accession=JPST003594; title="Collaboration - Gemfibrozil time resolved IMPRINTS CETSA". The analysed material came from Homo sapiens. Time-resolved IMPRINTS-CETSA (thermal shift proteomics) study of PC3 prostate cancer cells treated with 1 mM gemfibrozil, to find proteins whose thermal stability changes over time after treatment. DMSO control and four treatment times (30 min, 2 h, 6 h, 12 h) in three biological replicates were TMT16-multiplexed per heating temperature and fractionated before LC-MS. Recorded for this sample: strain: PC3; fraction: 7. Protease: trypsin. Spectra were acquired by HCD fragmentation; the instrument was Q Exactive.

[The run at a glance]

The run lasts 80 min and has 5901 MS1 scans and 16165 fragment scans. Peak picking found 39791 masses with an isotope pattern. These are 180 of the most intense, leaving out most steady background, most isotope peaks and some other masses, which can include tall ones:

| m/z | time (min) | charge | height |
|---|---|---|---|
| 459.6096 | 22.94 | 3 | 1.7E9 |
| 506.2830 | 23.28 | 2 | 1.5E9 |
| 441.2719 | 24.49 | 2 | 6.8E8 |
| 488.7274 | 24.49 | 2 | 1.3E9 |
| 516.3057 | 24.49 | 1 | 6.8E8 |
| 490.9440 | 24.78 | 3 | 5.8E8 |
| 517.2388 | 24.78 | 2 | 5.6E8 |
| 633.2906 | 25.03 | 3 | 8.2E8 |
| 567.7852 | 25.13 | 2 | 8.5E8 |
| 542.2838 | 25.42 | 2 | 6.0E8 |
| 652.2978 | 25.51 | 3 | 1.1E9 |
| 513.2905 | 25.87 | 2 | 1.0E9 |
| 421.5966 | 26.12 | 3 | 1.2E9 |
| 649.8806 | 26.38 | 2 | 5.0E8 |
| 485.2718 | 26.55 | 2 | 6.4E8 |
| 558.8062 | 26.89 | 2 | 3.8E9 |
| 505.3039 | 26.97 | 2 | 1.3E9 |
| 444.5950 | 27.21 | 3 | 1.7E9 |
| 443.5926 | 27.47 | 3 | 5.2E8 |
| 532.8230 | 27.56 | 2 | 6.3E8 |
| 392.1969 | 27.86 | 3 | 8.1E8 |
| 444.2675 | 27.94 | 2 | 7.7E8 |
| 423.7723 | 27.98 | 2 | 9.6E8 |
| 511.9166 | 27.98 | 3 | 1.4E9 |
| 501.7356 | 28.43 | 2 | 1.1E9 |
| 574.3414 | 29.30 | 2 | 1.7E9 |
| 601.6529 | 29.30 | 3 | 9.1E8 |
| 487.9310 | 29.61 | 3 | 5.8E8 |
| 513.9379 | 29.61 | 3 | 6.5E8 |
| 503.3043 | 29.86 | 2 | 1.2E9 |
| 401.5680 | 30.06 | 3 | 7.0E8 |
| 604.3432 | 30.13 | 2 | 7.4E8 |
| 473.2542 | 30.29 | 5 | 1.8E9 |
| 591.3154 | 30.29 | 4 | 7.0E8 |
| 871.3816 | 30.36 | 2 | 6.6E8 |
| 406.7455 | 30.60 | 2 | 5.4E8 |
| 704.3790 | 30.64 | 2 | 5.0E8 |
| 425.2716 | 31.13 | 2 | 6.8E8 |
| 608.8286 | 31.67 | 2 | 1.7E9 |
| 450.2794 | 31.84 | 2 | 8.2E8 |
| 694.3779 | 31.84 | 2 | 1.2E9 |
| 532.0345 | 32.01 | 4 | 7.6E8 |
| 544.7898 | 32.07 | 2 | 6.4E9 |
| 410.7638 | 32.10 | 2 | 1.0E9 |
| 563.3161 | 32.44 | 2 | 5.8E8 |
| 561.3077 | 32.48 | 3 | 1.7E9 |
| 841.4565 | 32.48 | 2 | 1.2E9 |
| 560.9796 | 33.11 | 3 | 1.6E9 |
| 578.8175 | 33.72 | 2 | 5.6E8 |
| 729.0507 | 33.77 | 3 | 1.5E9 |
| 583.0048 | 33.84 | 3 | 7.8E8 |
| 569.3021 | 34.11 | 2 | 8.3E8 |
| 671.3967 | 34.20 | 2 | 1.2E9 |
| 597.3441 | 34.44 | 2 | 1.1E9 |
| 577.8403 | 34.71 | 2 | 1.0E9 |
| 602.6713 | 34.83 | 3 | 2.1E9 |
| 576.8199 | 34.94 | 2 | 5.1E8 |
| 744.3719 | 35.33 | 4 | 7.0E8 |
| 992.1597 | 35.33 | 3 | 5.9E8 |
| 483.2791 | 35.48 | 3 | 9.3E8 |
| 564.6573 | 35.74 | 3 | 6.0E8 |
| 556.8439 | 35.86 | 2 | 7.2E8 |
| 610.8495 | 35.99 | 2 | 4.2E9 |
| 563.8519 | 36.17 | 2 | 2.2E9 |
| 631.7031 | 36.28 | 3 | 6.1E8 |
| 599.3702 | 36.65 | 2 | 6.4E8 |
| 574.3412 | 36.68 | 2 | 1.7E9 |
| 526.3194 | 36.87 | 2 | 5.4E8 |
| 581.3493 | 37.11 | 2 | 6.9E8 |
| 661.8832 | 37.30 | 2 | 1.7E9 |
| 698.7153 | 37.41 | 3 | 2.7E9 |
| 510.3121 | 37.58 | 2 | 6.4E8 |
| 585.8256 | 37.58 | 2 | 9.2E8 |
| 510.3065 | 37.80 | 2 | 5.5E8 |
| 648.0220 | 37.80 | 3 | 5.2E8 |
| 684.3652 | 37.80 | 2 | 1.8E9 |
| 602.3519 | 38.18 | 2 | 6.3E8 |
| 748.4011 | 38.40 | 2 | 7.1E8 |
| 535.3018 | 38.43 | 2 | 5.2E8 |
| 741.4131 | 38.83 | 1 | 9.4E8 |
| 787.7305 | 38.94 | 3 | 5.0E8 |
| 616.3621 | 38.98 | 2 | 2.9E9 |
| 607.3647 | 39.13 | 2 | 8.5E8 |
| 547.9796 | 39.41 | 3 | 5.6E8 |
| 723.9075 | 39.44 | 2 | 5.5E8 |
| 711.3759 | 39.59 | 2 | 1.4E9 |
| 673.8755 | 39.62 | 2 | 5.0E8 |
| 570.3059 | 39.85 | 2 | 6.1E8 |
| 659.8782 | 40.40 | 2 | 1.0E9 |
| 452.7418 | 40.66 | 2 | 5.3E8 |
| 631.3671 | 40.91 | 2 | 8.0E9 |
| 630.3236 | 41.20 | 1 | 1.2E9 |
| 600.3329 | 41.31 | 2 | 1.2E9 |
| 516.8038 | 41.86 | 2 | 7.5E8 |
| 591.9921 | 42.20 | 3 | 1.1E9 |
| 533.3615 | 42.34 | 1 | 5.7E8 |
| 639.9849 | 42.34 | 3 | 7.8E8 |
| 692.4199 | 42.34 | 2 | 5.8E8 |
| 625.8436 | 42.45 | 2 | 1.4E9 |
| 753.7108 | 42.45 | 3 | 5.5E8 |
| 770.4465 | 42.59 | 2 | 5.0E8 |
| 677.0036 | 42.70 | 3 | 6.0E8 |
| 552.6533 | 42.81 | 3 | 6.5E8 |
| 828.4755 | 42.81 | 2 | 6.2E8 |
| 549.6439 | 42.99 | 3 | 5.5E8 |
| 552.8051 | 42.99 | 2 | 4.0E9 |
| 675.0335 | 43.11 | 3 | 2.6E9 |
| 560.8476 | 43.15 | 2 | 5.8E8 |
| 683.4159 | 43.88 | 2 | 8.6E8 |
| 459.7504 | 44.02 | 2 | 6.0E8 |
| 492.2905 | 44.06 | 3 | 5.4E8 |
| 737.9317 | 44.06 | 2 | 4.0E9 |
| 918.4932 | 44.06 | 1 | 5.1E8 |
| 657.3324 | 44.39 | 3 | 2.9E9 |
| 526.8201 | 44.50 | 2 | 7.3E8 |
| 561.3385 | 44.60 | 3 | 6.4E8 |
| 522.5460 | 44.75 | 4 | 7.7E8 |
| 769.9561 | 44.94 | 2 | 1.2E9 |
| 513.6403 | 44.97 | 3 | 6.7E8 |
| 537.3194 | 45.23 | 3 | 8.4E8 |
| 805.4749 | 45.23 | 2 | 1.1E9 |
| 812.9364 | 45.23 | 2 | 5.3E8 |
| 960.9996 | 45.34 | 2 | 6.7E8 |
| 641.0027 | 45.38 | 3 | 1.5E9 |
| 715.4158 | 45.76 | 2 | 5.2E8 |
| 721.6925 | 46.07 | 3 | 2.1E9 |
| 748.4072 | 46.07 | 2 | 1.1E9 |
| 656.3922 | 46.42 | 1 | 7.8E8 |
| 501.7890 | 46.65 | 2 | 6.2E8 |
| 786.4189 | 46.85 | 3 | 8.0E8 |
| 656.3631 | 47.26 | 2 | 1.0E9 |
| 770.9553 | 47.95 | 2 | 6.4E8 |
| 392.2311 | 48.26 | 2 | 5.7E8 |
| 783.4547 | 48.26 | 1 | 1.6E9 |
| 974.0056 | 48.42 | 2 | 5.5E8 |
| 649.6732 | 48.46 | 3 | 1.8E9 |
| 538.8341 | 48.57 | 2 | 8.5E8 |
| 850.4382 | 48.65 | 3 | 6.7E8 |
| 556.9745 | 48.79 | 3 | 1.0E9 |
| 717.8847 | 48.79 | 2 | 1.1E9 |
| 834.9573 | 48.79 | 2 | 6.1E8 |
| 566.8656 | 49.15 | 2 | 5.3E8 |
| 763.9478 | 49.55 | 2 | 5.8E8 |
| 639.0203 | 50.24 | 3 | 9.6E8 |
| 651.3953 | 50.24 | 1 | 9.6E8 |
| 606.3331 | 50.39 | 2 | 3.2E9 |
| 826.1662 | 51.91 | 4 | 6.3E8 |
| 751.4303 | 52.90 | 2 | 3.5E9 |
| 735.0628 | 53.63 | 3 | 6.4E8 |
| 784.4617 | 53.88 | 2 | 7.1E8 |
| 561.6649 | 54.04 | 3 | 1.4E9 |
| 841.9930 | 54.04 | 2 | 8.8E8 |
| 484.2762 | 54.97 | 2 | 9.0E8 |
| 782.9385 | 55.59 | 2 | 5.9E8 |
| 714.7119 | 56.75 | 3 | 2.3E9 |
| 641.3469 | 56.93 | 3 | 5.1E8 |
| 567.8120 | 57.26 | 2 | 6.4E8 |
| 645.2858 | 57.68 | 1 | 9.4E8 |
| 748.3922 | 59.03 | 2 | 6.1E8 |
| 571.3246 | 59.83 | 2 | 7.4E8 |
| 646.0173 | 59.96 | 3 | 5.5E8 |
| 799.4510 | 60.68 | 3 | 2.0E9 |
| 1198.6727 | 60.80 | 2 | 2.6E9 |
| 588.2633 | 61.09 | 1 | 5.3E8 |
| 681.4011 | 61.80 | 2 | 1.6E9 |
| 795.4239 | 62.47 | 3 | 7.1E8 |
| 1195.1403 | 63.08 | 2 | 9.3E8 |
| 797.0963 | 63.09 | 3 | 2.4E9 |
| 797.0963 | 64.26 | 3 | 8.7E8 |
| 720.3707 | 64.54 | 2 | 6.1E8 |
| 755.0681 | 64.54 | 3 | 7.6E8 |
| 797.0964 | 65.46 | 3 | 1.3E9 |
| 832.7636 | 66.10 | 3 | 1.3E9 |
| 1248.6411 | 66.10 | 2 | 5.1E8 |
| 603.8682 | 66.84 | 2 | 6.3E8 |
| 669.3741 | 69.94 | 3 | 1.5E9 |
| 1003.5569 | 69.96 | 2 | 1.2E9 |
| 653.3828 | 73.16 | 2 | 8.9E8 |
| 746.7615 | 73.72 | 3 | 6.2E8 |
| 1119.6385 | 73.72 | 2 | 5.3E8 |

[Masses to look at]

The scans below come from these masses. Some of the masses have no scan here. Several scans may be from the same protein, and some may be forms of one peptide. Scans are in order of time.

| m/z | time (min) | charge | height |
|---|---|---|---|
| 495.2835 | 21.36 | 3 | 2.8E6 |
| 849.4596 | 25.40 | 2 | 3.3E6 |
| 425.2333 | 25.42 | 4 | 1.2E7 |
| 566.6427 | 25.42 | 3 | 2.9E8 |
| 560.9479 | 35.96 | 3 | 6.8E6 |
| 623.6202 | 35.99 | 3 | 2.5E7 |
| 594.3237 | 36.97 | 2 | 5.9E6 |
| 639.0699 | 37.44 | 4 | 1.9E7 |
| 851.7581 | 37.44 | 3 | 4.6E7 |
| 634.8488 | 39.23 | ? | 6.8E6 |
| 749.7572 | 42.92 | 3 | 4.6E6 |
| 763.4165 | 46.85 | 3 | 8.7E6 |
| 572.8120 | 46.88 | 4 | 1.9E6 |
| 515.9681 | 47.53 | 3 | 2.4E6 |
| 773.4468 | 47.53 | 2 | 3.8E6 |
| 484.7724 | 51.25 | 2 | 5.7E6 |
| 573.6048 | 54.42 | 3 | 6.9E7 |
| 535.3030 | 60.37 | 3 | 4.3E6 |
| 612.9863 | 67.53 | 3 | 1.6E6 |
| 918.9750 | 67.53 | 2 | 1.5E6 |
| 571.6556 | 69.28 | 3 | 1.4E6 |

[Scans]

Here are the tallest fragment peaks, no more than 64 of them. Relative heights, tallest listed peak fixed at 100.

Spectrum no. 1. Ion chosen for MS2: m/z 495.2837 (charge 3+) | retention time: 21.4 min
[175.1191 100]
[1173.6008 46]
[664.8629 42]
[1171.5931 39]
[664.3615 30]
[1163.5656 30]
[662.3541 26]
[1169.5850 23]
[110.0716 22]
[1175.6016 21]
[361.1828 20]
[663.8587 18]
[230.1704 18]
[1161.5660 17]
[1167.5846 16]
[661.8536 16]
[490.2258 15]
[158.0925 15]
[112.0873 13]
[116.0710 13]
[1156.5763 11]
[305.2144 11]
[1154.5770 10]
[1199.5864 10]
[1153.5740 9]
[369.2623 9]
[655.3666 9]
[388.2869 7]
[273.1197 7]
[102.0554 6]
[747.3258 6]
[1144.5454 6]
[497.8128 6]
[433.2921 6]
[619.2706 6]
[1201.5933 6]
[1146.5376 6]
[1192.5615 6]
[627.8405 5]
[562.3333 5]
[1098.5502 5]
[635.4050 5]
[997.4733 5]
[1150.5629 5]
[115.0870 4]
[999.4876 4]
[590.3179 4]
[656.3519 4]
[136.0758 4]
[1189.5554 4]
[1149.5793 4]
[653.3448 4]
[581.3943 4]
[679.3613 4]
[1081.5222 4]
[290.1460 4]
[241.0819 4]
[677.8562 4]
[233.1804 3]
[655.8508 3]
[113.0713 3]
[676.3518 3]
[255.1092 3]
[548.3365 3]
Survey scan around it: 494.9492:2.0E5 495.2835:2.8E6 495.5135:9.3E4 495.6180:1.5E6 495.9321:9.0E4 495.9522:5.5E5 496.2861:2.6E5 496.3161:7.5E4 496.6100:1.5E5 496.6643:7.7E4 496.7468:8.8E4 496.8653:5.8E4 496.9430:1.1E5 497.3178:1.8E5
Sequence: [TMTpro]-K[TMTpro]QEEADR [high, 99%]
Peak assignments:
- 175.1191: y1+
- 290.1460: y2+
- 361.1828: y3+
- 490.2258: y4+
- 619.2706: y5+
- 747.3258: y6+
- 369.2623: b1++
- 433.2921: b2++
- 497.8128: b3++
- 562.3333: b4++
- 655.3666: b6++
- 158.0925: y1-NH3+
- 273.1197: y2-NH3+
- 102.0554: immonium E
- 112.0873: immonium R-NH3
- 305.2144: whole tag

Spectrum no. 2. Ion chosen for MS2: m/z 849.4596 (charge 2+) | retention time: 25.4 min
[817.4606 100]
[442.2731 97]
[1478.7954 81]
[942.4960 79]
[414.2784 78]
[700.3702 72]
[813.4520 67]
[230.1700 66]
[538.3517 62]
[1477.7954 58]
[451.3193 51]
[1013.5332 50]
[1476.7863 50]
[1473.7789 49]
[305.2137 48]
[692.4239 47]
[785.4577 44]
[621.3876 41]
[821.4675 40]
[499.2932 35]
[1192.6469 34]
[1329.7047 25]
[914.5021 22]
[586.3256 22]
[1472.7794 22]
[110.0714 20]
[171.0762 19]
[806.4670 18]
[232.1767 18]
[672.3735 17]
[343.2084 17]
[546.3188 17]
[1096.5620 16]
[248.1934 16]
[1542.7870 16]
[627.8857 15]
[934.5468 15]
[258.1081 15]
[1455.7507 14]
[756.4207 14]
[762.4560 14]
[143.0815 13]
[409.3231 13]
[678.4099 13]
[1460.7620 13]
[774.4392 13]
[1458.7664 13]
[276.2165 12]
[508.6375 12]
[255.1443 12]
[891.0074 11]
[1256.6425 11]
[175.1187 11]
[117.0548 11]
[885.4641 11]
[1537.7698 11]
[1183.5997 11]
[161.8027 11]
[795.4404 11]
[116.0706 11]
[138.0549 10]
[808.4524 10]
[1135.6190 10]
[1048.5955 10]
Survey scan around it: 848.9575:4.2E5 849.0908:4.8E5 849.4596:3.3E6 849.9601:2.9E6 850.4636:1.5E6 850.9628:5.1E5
Sequence: [TMTpro]-HGSNIEAM[Oxidation]SK[TMTpro] [high, 99%]
Peak assignments:
- 451.3193: y1+
- 538.3517: y2+
- 756.4207: y4+
- 885.4641: y5+
- 1256.6425: y9+
- 442.2731: b1+
- 499.2932: b2+
- 586.3256: b3+
- 700.3702: b4+
- 813.4520: b5+
- 942.4960: b6+
- 1013.5332: b7+
- 621.3876: y3-CH4SO+
- 692.4239: y4-CH4SO+
- 821.4675: y5-CH4SO+
- 934.5468: y6-CH4SO+
- 1048.5955: y7-CH4SO+
- 1135.6190: y8-CH4SO+
- 1192.6469: y9-CH4SO+
- 795.4404: b5-H2O+
- 1096.5620: b8-CH4SO+
- 1183.5997: b9-CH4SO+
- 414.2784: a1+
- 672.3735: a4+
- 785.4577: a5+
- 914.5021: a6+
- 817.4606: parent-CH4SO++
- 110.0714: immonium H
- 305.2137: whole tag

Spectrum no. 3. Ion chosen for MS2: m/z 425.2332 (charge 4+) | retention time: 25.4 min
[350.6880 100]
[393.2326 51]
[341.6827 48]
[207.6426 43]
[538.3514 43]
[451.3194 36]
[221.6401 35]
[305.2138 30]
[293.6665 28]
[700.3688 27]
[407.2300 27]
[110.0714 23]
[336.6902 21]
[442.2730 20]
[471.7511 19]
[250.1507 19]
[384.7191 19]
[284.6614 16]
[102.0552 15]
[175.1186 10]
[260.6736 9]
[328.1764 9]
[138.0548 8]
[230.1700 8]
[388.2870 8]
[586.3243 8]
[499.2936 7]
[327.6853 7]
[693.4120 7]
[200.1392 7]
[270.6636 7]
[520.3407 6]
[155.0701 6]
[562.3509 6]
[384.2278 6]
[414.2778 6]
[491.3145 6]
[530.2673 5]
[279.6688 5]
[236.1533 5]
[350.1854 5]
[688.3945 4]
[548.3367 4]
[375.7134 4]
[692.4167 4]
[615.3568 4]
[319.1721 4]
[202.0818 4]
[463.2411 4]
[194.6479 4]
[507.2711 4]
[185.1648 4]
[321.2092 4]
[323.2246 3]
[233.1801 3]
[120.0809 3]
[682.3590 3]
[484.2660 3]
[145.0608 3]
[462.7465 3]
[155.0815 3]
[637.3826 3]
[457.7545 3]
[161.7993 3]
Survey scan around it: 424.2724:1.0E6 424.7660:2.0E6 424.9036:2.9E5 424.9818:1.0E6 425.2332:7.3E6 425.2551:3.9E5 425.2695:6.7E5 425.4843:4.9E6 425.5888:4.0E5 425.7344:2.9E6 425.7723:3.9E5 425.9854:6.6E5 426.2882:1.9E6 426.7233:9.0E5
The same neutral mass as scan 2, in a different charge state and at about the same time. The peaks in common include that scan's b1+, b2+, b3+, b4+, y1+ and y2+.
Sequence: [TMTpro]-HGSNIEAM[Oxidation]SK[TMTpro] [high, 99%]
Peak assignments:
- 451.3194: y1+
- 538.3514: y2+
- 442.2730: b1+
- 221.6401: b1++
- 499.2936: b2+
- 250.1507: b2++
- 586.3243: b3+
- 293.6665: b3++
- 700.3688: b4+
- 350.6880: b4++
- 407.2300: b5++
- 471.7511: b6++
- 507.2711: b7++
- 520.3407: y2-H2O+
- 260.6736: y2-H2O++
- 284.6614: b3-H2O++
- 682.3590: b4-H2O+
- 341.6827: b4-H2O++
- 462.7465: b6-H2O++
- 463.2411: b6-NH3++
- 414.2778: a1+
- 145.0608: int. GS
- 202.0818: int. SN
- 102.0552: immonium E
- 110.0714: immonium H
- 305.2138: whole tag

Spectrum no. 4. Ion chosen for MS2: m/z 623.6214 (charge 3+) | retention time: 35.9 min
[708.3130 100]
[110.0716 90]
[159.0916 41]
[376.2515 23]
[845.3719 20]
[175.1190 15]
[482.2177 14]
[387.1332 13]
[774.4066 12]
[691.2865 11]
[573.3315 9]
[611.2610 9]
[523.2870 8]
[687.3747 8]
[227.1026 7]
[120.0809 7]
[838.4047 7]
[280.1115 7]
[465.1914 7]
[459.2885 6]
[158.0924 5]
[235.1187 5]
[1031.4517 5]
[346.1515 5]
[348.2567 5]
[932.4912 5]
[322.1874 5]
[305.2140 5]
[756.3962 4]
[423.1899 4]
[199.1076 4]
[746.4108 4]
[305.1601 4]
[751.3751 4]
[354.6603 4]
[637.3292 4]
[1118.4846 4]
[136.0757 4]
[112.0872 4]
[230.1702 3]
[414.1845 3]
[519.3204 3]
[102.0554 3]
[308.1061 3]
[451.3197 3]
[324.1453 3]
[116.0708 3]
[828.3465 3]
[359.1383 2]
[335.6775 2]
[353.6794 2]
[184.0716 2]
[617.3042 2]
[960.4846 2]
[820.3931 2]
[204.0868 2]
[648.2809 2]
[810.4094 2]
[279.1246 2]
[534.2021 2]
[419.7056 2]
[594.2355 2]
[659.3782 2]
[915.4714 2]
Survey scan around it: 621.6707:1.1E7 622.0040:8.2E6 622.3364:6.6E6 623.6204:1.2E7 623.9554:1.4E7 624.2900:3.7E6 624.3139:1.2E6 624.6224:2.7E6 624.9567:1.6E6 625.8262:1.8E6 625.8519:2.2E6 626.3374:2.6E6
Sequence: [TMTpro]-AM[Oxidation]NNSWHPEC[Carbamidomethyl]FR [high, 99%]
Peak assignments:
- 175.1190: y1+
- 322.1874: y2+
- 482.2177: y3+
- 611.2610: y4+
- 708.3130: y5+
- 354.6603: y5++
- 845.3719: y6+
- 423.1899: y6++
- 1031.4517: y7+
- 1118.4846: y8+
- 376.2515: b1+
- 523.2870: b2+
- 637.3292: b3+
- 751.3751: b4+
- 838.4047: b5+
- 158.0924: y1-NH3+
- 305.1601: y2-NH3+
- 465.1914: y3-NH3+
- 594.2355: y4-NH3+
- 691.2865: y5-NH3+
- 828.3465: y6-NH3+
- 414.1845: y6-H2O++
- 459.2885: b2-CH4SO+
- 573.3315: b3-CH4SO+
- 687.3747: b4-CH4SO+
- 774.4066: b5-CH4SO+
- 820.3931: b5-H2O+
- 960.4846: b6-CH4SO+
- 348.2567: a1+
- 810.4094: a5+
- 199.1076: int. PE-CO
- 227.1026: int. PE
- 235.1187: int. HP
- 280.1115: int. C[Carbamidomethyl]F-CO
- 308.1061: int. C[Carbamidomethyl]F
- 324.1453: int. WH
- 387.1332: int. PEC[Carbamidomethyl]
- 534.2021: int. PEC[Carbamidomethyl]F
- 102.0554: immonium E
- 110.0716: immonium H
- 112.0872: immonium R-NH3
- 120.0809: immonium F
- 159.0916: immonium W
- 305.2140: whole tag

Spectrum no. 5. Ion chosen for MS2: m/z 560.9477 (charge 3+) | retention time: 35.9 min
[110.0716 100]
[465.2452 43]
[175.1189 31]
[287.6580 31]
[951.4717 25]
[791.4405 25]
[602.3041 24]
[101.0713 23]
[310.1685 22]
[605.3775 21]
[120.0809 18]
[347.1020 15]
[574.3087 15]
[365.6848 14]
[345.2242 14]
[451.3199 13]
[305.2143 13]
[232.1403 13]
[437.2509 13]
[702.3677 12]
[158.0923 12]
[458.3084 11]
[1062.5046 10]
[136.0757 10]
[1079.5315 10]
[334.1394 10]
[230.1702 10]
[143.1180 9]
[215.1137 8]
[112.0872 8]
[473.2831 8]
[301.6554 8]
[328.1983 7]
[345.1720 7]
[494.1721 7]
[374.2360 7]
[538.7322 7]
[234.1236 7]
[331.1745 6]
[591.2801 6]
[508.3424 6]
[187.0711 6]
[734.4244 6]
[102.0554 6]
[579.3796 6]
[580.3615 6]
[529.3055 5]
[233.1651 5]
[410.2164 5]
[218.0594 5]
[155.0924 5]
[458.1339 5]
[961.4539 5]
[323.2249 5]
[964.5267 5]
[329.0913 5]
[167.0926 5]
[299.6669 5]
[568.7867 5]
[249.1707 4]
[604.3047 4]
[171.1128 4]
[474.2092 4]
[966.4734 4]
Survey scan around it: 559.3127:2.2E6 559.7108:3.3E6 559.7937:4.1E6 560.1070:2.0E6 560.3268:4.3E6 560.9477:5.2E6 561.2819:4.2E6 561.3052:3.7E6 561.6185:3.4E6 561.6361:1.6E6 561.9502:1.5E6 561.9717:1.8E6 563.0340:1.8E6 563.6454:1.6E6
Sequence: [TMTpro]-C[Carbamidomethyl]HQC[Carbamidomethyl]GEFIIGR [high, 99%]
Peak assignments:
- 175.1189: y1+
- 232.1403: y2+
- 345.2242: y3+
- 458.3084: y4+
- 605.3775: y5+
- 734.4244: y6+
- 791.4405: y7+
- 951.4717: y8+
- 1079.5315: y9+
- 465.2452: b1+
- 602.3041: b2+
- 301.6554: b2++
- 365.6848: b3++
- 474.2092: b5++
- 538.7322: b6++
- 158.0923: y1-NH3+
- 215.1137: y2-NH3+
- 328.1983: y3-NH3+
- 1062.5046: y9-NH3+
- 437.2509: a1+
- 574.3087: a2+
- 702.3677: a3+
- 143.1180: int. IG-CO
- 171.1128: int. IG
- 187.0711: int. GE
- 218.0594: int. C[Carbamidomethyl]G
- 329.0913: int. C[Carbamidomethyl]GE-H2O
- 334.1394: int. GEF
- 347.1020: int. C[Carbamidomethyl]GE
- 494.1721: int. C[Carbamidomethyl]GEF
- 101.0713: immonium Q
- 102.0554: immonium E
- 110.0716: immonium H
- 112.0872: immonium R-NH3
- 120.0809: immonium F
- 305.2143: whole tag

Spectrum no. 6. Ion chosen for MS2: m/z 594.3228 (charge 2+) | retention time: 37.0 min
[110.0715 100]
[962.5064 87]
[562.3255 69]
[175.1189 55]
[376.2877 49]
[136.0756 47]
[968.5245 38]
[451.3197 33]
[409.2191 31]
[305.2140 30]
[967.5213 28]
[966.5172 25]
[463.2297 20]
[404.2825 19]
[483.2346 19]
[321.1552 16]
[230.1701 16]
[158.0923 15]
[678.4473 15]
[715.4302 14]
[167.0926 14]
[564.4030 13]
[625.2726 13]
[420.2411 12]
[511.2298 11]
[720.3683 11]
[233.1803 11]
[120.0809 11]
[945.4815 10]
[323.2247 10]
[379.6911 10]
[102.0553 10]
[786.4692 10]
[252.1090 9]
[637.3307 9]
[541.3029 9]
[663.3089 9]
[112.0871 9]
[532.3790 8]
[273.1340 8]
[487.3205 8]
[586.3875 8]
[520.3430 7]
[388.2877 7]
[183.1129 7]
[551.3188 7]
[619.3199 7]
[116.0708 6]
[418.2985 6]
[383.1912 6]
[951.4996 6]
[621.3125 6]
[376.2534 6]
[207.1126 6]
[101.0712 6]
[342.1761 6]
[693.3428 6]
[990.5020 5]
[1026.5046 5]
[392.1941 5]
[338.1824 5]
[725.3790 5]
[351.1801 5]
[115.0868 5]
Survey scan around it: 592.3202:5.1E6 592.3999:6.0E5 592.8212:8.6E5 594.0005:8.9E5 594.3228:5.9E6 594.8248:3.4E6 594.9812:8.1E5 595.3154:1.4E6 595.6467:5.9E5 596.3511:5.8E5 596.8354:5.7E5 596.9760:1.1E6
Sequence: [TMTpro]-VM[Oxidation]VEAYR [high, 99%]
Peak assignments:
- 175.1189: y1+
- 338.1824: y2+
- 409.2191: y3+
- 637.3307: y5+
- 404.2825: b1+
- 551.3188: b2+
- 158.0923: y1-NH3+
- 321.1552: y2-NH3+
- 392.1941: y3-NH3+
- 619.3199: y5-H2O+
- 720.3683: y6-CH4SO+
- 487.3205: b2-CH4SO+
- 586.3875: b3-CH4SO+
- 715.4302: b4-CH4SO+
- 786.4692: b5-CH4SO+
- 376.2877: a1+
- 562.3255: parent-CH4SO++
- 102.0553: immonium E
- 112.0871: immonium R-NH3
- 136.0756: immonium Y
- 305.2140: whole tag

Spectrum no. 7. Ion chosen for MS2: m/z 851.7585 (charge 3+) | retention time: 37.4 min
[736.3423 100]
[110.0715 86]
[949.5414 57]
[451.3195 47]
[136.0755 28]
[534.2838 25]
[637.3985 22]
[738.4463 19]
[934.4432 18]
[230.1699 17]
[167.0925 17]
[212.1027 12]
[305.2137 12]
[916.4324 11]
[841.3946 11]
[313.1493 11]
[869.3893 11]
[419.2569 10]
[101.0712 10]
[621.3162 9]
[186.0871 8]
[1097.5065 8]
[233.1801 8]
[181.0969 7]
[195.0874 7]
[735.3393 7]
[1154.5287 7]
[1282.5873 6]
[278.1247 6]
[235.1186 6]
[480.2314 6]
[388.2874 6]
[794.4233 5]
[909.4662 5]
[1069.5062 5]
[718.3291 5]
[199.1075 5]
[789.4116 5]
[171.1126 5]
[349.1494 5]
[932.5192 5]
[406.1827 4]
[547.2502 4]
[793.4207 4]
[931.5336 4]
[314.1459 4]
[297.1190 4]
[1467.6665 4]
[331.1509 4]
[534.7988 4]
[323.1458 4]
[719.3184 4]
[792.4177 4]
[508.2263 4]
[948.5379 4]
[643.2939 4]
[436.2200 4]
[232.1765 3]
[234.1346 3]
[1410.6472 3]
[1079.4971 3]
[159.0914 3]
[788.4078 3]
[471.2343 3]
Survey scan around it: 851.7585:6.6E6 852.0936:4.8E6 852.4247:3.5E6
Sequence: [TMTpro]-NDSDPTYGQQGHPNTWK[TMTpro] [high, 99%]
Peak assignments:
- 451.3195: y1+
- 637.3985: y2+
- 738.4463: y3+
- 949.5414: y5+
- 909.4662: y13++
- 419.2569: b1+
- 534.2838: b2+
- 621.3162: b3+
- 736.3423: b4+
- 934.4432: b6+
- 1097.5065: b7+
- 1154.5287: b8+
- 1282.5873: b9+
- 1410.6472: b10+
- 1467.6665: b11+
- 931.5336: y5-H2O+
- 932.5192: y5-NH3+
- 534.7988: y6-H2O++
- 718.3291: b4-H2O+
- 719.3184: b4-NH3+
- 916.4324: b6-H2O+
- 1079.4971: b7-H2O+
- 1069.5062: a7+
- 167.0925: int. GH-CO
- 171.1126: int. PT-CO
- 181.0969: int. PT-H2O
- 186.0871: int. GQ
- 195.0874: int. GH
- 199.1075: int. PT
- 212.1027: int. PN
- 235.1186: int. HP
- 313.1493: int. PNT
- 314.1459: int. GQQ
- 323.1458: int. QGH
- 349.1494: int. YGQ
- 406.1827: int. GHPN
- 547.2502: int. PTYGQ
- 101.0712: immonium Q
- 110.0715: immonium H
- 136.0755: immonium Y
- 159.0914: immonium W
- 305.2137: whole tag

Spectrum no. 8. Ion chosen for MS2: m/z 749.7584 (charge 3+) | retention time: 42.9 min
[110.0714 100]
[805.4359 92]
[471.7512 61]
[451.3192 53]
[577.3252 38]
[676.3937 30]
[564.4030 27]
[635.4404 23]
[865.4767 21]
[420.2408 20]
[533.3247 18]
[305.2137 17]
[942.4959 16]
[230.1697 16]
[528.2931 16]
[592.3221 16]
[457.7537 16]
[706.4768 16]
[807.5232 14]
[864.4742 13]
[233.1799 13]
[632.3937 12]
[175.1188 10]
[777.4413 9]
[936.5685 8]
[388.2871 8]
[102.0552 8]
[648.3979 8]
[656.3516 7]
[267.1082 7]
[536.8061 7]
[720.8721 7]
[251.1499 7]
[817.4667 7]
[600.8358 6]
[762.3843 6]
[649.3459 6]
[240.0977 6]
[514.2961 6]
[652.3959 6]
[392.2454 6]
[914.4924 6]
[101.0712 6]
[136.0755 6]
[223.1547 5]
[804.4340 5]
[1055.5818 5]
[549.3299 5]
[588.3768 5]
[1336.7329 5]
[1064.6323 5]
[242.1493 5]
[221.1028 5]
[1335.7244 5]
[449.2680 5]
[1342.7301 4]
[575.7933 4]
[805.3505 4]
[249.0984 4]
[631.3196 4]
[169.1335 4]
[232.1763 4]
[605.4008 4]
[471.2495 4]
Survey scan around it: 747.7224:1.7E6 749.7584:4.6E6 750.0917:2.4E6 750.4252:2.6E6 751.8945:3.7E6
Sequence: [TMTpro]-SGQVEHLQQETAALK[TMTpro] [high, 99%]
Peak assignments:
- 451.3192: y1+
- 564.4030: y2+
- 635.4404: y3+
- 706.4768: y4+
- 807.5232: y5+
- 936.5685: y6+
- 1064.6323: y7+
- 392.2454: b1+
- 449.2680: b2+
- 577.3252: b3+
- 676.3937: b4+
- 805.4359: b5+
- 942.4959: b6+
- 471.7512: b6++
- 1055.5818: b7+
- 528.2931: b7++
- 592.3221: b8++
- 656.3516: b9++
- 720.8721: b10++
- 762.3843: b11-H2O++
- 549.3299: a3+
- 648.3979: a4+
- 777.4413: a5+
- 223.1547: int. HL-CO
- 242.1493: int. LQ
- 249.0984: int. EH-H2O
- 251.1499: int. HL
- 267.1082: int. EH
- 101.0712: immonium Q
- 102.0552: immonium E
- 110.0714: immonium H
- 305.2137: whole tag

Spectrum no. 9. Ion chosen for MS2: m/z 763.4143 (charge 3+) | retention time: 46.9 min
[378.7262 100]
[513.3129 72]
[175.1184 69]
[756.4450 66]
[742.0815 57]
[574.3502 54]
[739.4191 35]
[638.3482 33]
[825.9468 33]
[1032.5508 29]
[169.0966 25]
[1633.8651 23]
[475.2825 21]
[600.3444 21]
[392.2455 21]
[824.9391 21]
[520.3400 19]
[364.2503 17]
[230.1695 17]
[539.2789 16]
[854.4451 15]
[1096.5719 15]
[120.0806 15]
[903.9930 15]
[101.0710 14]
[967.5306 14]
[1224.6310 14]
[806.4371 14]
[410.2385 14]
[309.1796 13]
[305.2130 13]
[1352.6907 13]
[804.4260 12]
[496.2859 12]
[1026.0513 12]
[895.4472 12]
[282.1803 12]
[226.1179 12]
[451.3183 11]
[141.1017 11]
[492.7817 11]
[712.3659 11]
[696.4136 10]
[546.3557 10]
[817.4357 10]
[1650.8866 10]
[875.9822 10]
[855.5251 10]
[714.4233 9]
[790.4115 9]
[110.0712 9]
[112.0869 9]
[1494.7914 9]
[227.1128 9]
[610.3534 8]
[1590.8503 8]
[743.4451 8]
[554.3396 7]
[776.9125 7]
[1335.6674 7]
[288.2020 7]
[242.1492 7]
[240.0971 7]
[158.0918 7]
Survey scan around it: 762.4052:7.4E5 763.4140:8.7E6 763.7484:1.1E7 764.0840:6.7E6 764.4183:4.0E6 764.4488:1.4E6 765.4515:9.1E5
Sequence: [TMTpro]-SM[Oxidation]VPALQQELDSRPQLR [high, 99%]
Peak assignments:
- 175.1184: y1+
- 288.2020: y2+
- 513.3129: y4+
- 756.4450: y6+
- 378.7262: y6++
- 492.7817: y8++
- 1650.8866: y14+
- 825.9468: y14++
- 392.2455: b1+
- 539.2789: b2+
- 638.3482: b3+
- 806.4371: b5+
- 158.0918: y1-NH3+
- 496.2859: y4-NH3+
- 739.4191: y6-NH3+
- 854.4451: y7-NH3+
- 967.5306: y8-NH3+
- 1096.5719: y9-NH3+
- 1224.6310: y10-NH3+
- 1352.6907: y11-NH3+
- 1633.8651: y14-NH3+
- 817.4357: y14-NH3++
- 475.2825: b2-CH4SO+
- 574.3502: b3-CH4SO+
- 855.5251: b6-CH4SO+
- 364.2503: a1+
- 610.3534: a3+
- 742.0815: parent-CH4SO+++
- 141.1017: int. PA-CO
- 169.0966: int. PA
- 226.1179: int. PQ
- 242.1492: int. LQ
- 282.1803: int. PAL
- 410.2385: int. PALQ
- 101.0710: immonium Q
- 112.0869: immonium R-NH3
- 305.2130: whole tag

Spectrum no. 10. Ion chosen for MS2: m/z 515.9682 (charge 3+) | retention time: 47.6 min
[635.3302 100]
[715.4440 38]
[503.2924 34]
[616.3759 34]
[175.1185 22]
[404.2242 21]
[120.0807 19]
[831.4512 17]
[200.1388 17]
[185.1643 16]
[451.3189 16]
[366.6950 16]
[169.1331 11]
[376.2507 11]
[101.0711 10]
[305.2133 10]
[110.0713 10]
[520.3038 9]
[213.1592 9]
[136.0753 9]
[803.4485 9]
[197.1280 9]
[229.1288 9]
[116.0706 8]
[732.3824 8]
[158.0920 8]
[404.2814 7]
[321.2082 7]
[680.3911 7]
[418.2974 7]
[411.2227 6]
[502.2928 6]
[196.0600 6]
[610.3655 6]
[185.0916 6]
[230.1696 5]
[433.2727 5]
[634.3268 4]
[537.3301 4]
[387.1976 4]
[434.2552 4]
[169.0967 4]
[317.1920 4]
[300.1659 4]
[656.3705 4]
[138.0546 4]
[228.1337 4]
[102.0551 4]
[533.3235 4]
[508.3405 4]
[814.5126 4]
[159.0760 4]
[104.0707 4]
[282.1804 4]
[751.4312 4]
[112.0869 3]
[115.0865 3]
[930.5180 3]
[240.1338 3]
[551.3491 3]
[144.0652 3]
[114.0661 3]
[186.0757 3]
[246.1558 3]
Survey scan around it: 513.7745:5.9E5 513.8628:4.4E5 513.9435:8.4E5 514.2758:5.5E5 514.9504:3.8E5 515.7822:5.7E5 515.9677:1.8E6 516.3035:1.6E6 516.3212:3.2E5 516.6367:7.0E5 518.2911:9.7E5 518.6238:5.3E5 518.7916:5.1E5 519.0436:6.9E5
Sequence: [TMTpro]-AGSDPVVIVSAAR [high, 99%]
Peak assignments:
- 175.1185: y1+
- 246.1558: y2+
- 317.1920: y3+
- 404.2242: y4+
- 503.2924: y5+
- 616.3759: y6+
- 715.4440: y7+
- 814.5126: y8+
- 376.2507: b1+
- 433.2727: b2+
- 520.3038: b3+
- 635.3302: b4+
- 732.3824: b5+
- 831.4512: b6+
- 930.5180: b7+
- 158.0920: y1-NH3+
- 229.1288: y2-NH3+
- 300.1659: y3-NH3+
- 387.1976: y4-NH3+
- 502.2928: b3-H2O+
- 159.0760: int. SA
- 169.1331: int. PV-CO
- 185.1643: int. VI-CO
- 197.1280: int. PV
- 213.1592: int. VI
- 411.2227: int. DPVV
- 112.0869: immonium R-NH3
- 305.2133: whole tag

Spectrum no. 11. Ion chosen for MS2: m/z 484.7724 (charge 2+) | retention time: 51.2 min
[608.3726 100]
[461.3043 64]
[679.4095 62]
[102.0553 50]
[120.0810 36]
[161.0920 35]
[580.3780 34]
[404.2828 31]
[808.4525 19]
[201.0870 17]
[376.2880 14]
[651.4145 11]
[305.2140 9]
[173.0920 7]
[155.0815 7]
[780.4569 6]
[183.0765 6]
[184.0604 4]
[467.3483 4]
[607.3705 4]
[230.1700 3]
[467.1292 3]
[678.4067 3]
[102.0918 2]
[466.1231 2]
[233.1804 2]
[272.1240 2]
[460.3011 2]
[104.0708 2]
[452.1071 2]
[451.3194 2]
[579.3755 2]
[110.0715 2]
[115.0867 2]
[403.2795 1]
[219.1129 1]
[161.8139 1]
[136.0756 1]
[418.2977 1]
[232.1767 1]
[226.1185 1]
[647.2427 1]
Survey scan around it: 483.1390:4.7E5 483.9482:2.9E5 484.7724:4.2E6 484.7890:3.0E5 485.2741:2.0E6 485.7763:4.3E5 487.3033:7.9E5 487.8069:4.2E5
Sequence: [TMTpro]-VGFAEAA [fairly high, 90%]
Peak assignments:
- 161.0920: y2+
- 404.2828: b1+
- 461.3043: b2+
- 608.3726: b3+
- 679.4095: b4+
- 808.4525: b5+
- 272.1240: y3-H2O+
- 376.2880: a1+
- 580.3780: a3+
- 651.4145: a4+
- 780.4569: a5+
- 173.0920: int. AE-CO
- 183.0765: int. AE-H2O
- 201.0870: int. AE
- 219.1129: int. FA
- 102.0553: immonium E
- 120.0810: immonium F
- 305.2140: whole tag

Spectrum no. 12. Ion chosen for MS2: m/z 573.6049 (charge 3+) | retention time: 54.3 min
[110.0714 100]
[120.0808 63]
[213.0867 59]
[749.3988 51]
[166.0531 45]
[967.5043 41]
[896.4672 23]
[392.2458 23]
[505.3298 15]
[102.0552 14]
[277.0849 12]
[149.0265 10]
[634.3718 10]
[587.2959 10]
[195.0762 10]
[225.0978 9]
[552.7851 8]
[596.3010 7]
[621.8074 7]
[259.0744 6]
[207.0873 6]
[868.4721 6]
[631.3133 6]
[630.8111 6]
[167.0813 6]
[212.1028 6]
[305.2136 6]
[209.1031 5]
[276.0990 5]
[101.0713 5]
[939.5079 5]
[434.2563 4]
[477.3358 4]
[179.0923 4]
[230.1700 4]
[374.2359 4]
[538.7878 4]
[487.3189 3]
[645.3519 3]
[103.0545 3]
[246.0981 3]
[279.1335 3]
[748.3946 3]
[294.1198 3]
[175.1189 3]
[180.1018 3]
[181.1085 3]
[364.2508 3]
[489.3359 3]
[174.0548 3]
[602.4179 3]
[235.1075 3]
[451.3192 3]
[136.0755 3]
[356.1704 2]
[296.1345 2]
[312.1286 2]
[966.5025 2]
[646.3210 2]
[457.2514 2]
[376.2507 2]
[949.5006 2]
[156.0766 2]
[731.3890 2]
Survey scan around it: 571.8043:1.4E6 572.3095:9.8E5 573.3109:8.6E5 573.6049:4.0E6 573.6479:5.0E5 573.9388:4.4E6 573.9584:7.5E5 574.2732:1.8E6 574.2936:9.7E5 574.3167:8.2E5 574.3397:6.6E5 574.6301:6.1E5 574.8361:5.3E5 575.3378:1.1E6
Sequence: no reliable match

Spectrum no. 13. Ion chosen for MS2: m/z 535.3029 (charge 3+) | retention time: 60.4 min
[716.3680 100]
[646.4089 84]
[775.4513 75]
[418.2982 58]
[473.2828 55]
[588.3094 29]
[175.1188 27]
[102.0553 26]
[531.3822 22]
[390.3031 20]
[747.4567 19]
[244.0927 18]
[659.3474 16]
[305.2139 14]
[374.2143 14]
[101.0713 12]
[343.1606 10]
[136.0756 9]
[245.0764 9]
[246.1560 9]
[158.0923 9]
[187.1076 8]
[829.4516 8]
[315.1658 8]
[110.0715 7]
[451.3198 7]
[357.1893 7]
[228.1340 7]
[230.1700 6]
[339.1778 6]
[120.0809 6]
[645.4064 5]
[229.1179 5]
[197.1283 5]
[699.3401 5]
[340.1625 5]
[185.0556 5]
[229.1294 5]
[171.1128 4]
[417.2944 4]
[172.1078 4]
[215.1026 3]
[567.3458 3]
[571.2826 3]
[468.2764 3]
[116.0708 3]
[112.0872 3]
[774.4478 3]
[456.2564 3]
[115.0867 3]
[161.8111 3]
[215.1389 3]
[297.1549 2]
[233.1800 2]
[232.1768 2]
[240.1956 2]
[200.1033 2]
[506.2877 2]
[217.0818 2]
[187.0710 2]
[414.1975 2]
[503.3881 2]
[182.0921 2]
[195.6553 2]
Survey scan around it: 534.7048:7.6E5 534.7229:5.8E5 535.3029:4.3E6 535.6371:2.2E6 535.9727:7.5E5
Sequence: [TMTpro]-ILDEIGADVQAR [high, 99%]
Peak assignments:
- 175.1188: y1+
- 246.1560: y2+
- 374.2143: y3+
- 473.2828: y4+
- 588.3094: y5+
- 659.3474: y6+
- 716.3680: y7+
- 829.4516: y8+
- 418.2982: b1+
- 531.3822: b2+
- 646.4089: b3+
- 775.4513: b4+
- 158.0923: y1-NH3+
- 229.1294: y2-NH3+
- 357.1893: y3-NH3+
- 456.2564: y4-NH3+
- 571.2826: y5-NH3+
- 699.3401: y7-NH3+
- 390.3031: a1+
- 503.3881: a2+
- 747.4567: a4+
- 171.1128: int. IG
- 172.1078: int. QA-CO
- 187.0710: int. AD
- 187.1076: int. DV-CO
- 200.1033: int. QA
- 215.1026: int. DV
- 217.0818: int. DE-CO
- 228.1340: int. VQ
- 229.1179: int. LD
- 244.0927: int. GAD
- 245.0764: int. DE
- 343.1606: int. DVQ
- 414.1975: int. ADVQ
- 101.0713: immonium Q
- 102.0553: immonium E
- 112.0872: immonium R-NH3
- 305.2139: whole tag

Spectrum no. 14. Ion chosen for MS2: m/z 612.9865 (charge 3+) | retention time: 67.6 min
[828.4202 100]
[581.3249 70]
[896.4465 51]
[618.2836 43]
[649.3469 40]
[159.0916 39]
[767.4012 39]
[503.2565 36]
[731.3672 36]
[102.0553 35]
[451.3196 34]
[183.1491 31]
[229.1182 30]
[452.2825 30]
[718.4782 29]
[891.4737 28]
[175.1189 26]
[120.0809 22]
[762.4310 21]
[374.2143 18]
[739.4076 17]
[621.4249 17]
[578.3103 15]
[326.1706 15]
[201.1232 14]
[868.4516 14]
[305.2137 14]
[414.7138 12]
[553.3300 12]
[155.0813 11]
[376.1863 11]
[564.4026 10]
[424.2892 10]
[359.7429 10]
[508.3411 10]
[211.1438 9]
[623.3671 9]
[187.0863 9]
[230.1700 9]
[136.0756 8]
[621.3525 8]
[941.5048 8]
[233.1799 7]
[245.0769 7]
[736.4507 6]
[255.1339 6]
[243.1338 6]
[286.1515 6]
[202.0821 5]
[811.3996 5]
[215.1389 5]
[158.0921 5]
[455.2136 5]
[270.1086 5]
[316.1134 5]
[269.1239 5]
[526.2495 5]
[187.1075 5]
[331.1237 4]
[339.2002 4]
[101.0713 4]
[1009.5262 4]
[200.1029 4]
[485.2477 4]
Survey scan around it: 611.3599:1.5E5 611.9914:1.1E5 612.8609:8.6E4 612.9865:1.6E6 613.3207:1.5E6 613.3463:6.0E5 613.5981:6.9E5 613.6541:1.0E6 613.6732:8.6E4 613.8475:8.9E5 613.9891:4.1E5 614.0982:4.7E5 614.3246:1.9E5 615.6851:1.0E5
Sequence: [TMTpro]-FEWELPLDEAQR [high, 99%]
Peak assignments:
- 175.1189: y1+
- 374.2143: y3+
- 503.2565: y4+
- 618.2836: y5+
- 731.3672: y6+
- 828.4202: y7+
- 414.7138: y7++
- 941.5048: y8+
- 452.2825: b1+
- 581.3249: b2+
- 767.4012: b3+
- 896.4465: b4+
- 1009.5262: b5+
- 158.0921: y1-NH3+
- 286.1515: y2-NH3+
- 485.2477: y4-H2O+
- 811.3996: y7-NH3+
- 424.2892: a1+
- 553.3300: a2+
- 739.4076: a3+
- 868.4516: a4+
- 183.1491: int. LP-CO
- 200.1029: int. AQ
- 201.1232: int. LD-CO
- 211.1438: int. LP
- 215.1389: int. EL-CO
- 229.1182: int. LD
- 243.1338: int. EL
- 245.0769: int. DE
- 316.1134: int. DEA
- 326.1706: int. PLD
- 455.2136: int. PLDE
- 526.2495: int. PLDEA
- 101.0713: immonium Q
- 102.0553: immonium E
- 120.0809: immonium F
- 159.0916: immonium W
- 305.2137: whole tag

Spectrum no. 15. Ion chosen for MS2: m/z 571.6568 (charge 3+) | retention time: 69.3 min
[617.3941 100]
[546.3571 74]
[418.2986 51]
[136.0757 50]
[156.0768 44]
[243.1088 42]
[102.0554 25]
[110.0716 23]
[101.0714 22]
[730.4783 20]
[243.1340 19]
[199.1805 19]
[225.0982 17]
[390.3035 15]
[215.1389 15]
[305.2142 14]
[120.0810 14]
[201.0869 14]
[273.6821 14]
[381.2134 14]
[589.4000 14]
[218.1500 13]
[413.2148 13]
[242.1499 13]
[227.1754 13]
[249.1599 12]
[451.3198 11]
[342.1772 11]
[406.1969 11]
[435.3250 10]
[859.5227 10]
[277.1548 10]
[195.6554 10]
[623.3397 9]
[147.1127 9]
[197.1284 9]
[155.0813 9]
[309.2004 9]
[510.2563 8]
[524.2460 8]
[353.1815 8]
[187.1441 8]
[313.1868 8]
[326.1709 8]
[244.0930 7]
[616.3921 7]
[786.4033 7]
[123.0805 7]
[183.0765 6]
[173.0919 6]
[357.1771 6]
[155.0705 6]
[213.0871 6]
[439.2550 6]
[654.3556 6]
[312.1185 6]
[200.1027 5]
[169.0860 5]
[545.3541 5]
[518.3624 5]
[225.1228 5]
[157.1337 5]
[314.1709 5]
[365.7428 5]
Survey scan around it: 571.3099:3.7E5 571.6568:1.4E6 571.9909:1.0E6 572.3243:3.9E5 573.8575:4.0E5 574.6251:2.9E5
Sequence: [TMTpro]-IQALEAELQAVSH [high, 99%]
Peak assignments:
- 156.0768: y1+
- 243.1088: y2+
- 342.1772: y3+
- 413.2148: y4+
- 654.3556: y6+
- 418.2986: b1+
- 546.3571: b2+
- 617.3941: b3+
- 730.4783: b4+
- 859.5227: b5+
- 225.0982: y2-H2O+
- 524.2460: y5-NH3+
- 390.3035: a1+
- 518.3624: a2+
- 589.4000: a3+
- 173.0919: int. EA-CO
- 183.0765: int. EA-H2O
- 200.1027: int. QA
- 201.0869: int. EA
- 215.1389: int. LE-CO
- 225.1228: int. LE-H2O
- 242.1499: int. LQ
- 243.1340: int. LE
- 313.1868: int. QAL
- 314.1709: int. ALE
- 101.0714: immonium Q
- 102.0554: immonium E
- 110.0716: immonium H
- 305.2142: whole tag

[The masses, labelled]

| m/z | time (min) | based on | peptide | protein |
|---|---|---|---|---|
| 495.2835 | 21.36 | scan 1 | [TMTpro]-K[TMTpro]QEEADR | CALD1 |
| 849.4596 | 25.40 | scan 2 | [TMTpro]-HGSNIEAM[Oxidation]SK[TMTpro] | ACAT2 |
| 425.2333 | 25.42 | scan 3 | [TMTpro]-HGSNIEAM[Oxidation]SK[TMTpro] | ACAT2 |
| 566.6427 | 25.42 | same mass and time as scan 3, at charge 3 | [TMTpro]-HGSNIEAM[Oxidation]SK[TMTpro] | ACAT2 |
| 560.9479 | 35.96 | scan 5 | [TMTpro]-C[Carbamidomethyl]HQC[Carbamidomethyl]GEFIIGR | LIMS1 (or a close relative) |
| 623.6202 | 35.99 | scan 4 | [TMTpro]-AM[Oxidation]NNSWHPEC[Carbamidomethyl]FR | LIMS1 (or a close relative) |
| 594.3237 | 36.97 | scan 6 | [TMTpro]-VM[Oxidation]VEAYR | GOLGA3 |
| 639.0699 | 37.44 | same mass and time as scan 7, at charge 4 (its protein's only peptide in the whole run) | [TMTpro]-NDSDPTYGQQGHPNTWK[TMTpro] | LPP (rests on one peptide) |
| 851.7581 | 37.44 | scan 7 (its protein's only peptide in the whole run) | [TMTpro]-NDSDPTYGQQGHPNTWK[TMTpro] | LPP (rests on one peptide) |
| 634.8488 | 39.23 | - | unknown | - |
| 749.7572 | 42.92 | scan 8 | [TMTpro]-SGQVEHLQQETAALK[TMTpro] | GOLGA3 |
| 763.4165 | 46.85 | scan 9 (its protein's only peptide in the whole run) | [TMTpro]-SM[Oxidation]VPALQQELDSRPQLR | ISOC2 (rests on one peptide) |
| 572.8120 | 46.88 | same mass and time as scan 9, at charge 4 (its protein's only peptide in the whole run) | [TMTpro]-SM[Oxidation]VPALQQELDSRPQLR | ISOC2 (rests on one peptide) |
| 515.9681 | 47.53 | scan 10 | [TMTpro]-AGSDPVVIVSAAR | ACAT2 |
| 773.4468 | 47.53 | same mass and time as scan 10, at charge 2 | [TMTpro]-AGSDPVVIVSAAR | ACAT2 |
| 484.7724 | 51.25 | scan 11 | [TMTpro]-VGFAEAA | CTSD |
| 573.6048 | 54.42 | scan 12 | unknown | - |
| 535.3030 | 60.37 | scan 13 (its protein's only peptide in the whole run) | [TMTpro]-ILDEIGADVQAR | PYCR2 (rests on one peptide) |
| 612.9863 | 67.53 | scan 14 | [TMTpro]-FEWELPLDEAQR | ESYT1 |
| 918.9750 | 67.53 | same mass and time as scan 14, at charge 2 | [TMTpro]-FEWELPLDEAQR | ESYT1 |
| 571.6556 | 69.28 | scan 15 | [TMTpro]-IQALEAELQAVSH | GOLGA3 |

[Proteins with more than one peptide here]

- Scans 2, 3 and 10: 2 peptides of Acetyl-CoA acetyltransferase, cytosolic (ACAT2, Q9BWD1). These scans cover residues 3-15 and 224-233 of its 397 residues.
- Scans 4 and 5: 2 peptides of LIM and senescent cell antigen-like-containing domain protein 1 (LIMS1, P48059). These scans cover residues 71-81 and 85-96 of its 325 residues. Each could also come from a close relative.
- Scans 6, 8 and 15: 3 peptides of Golgin subfamily A member 3 (GOLGA3, Q08378). These scans cover residues 821-835, 850-856 and 1044-1056 of its 1498 residues.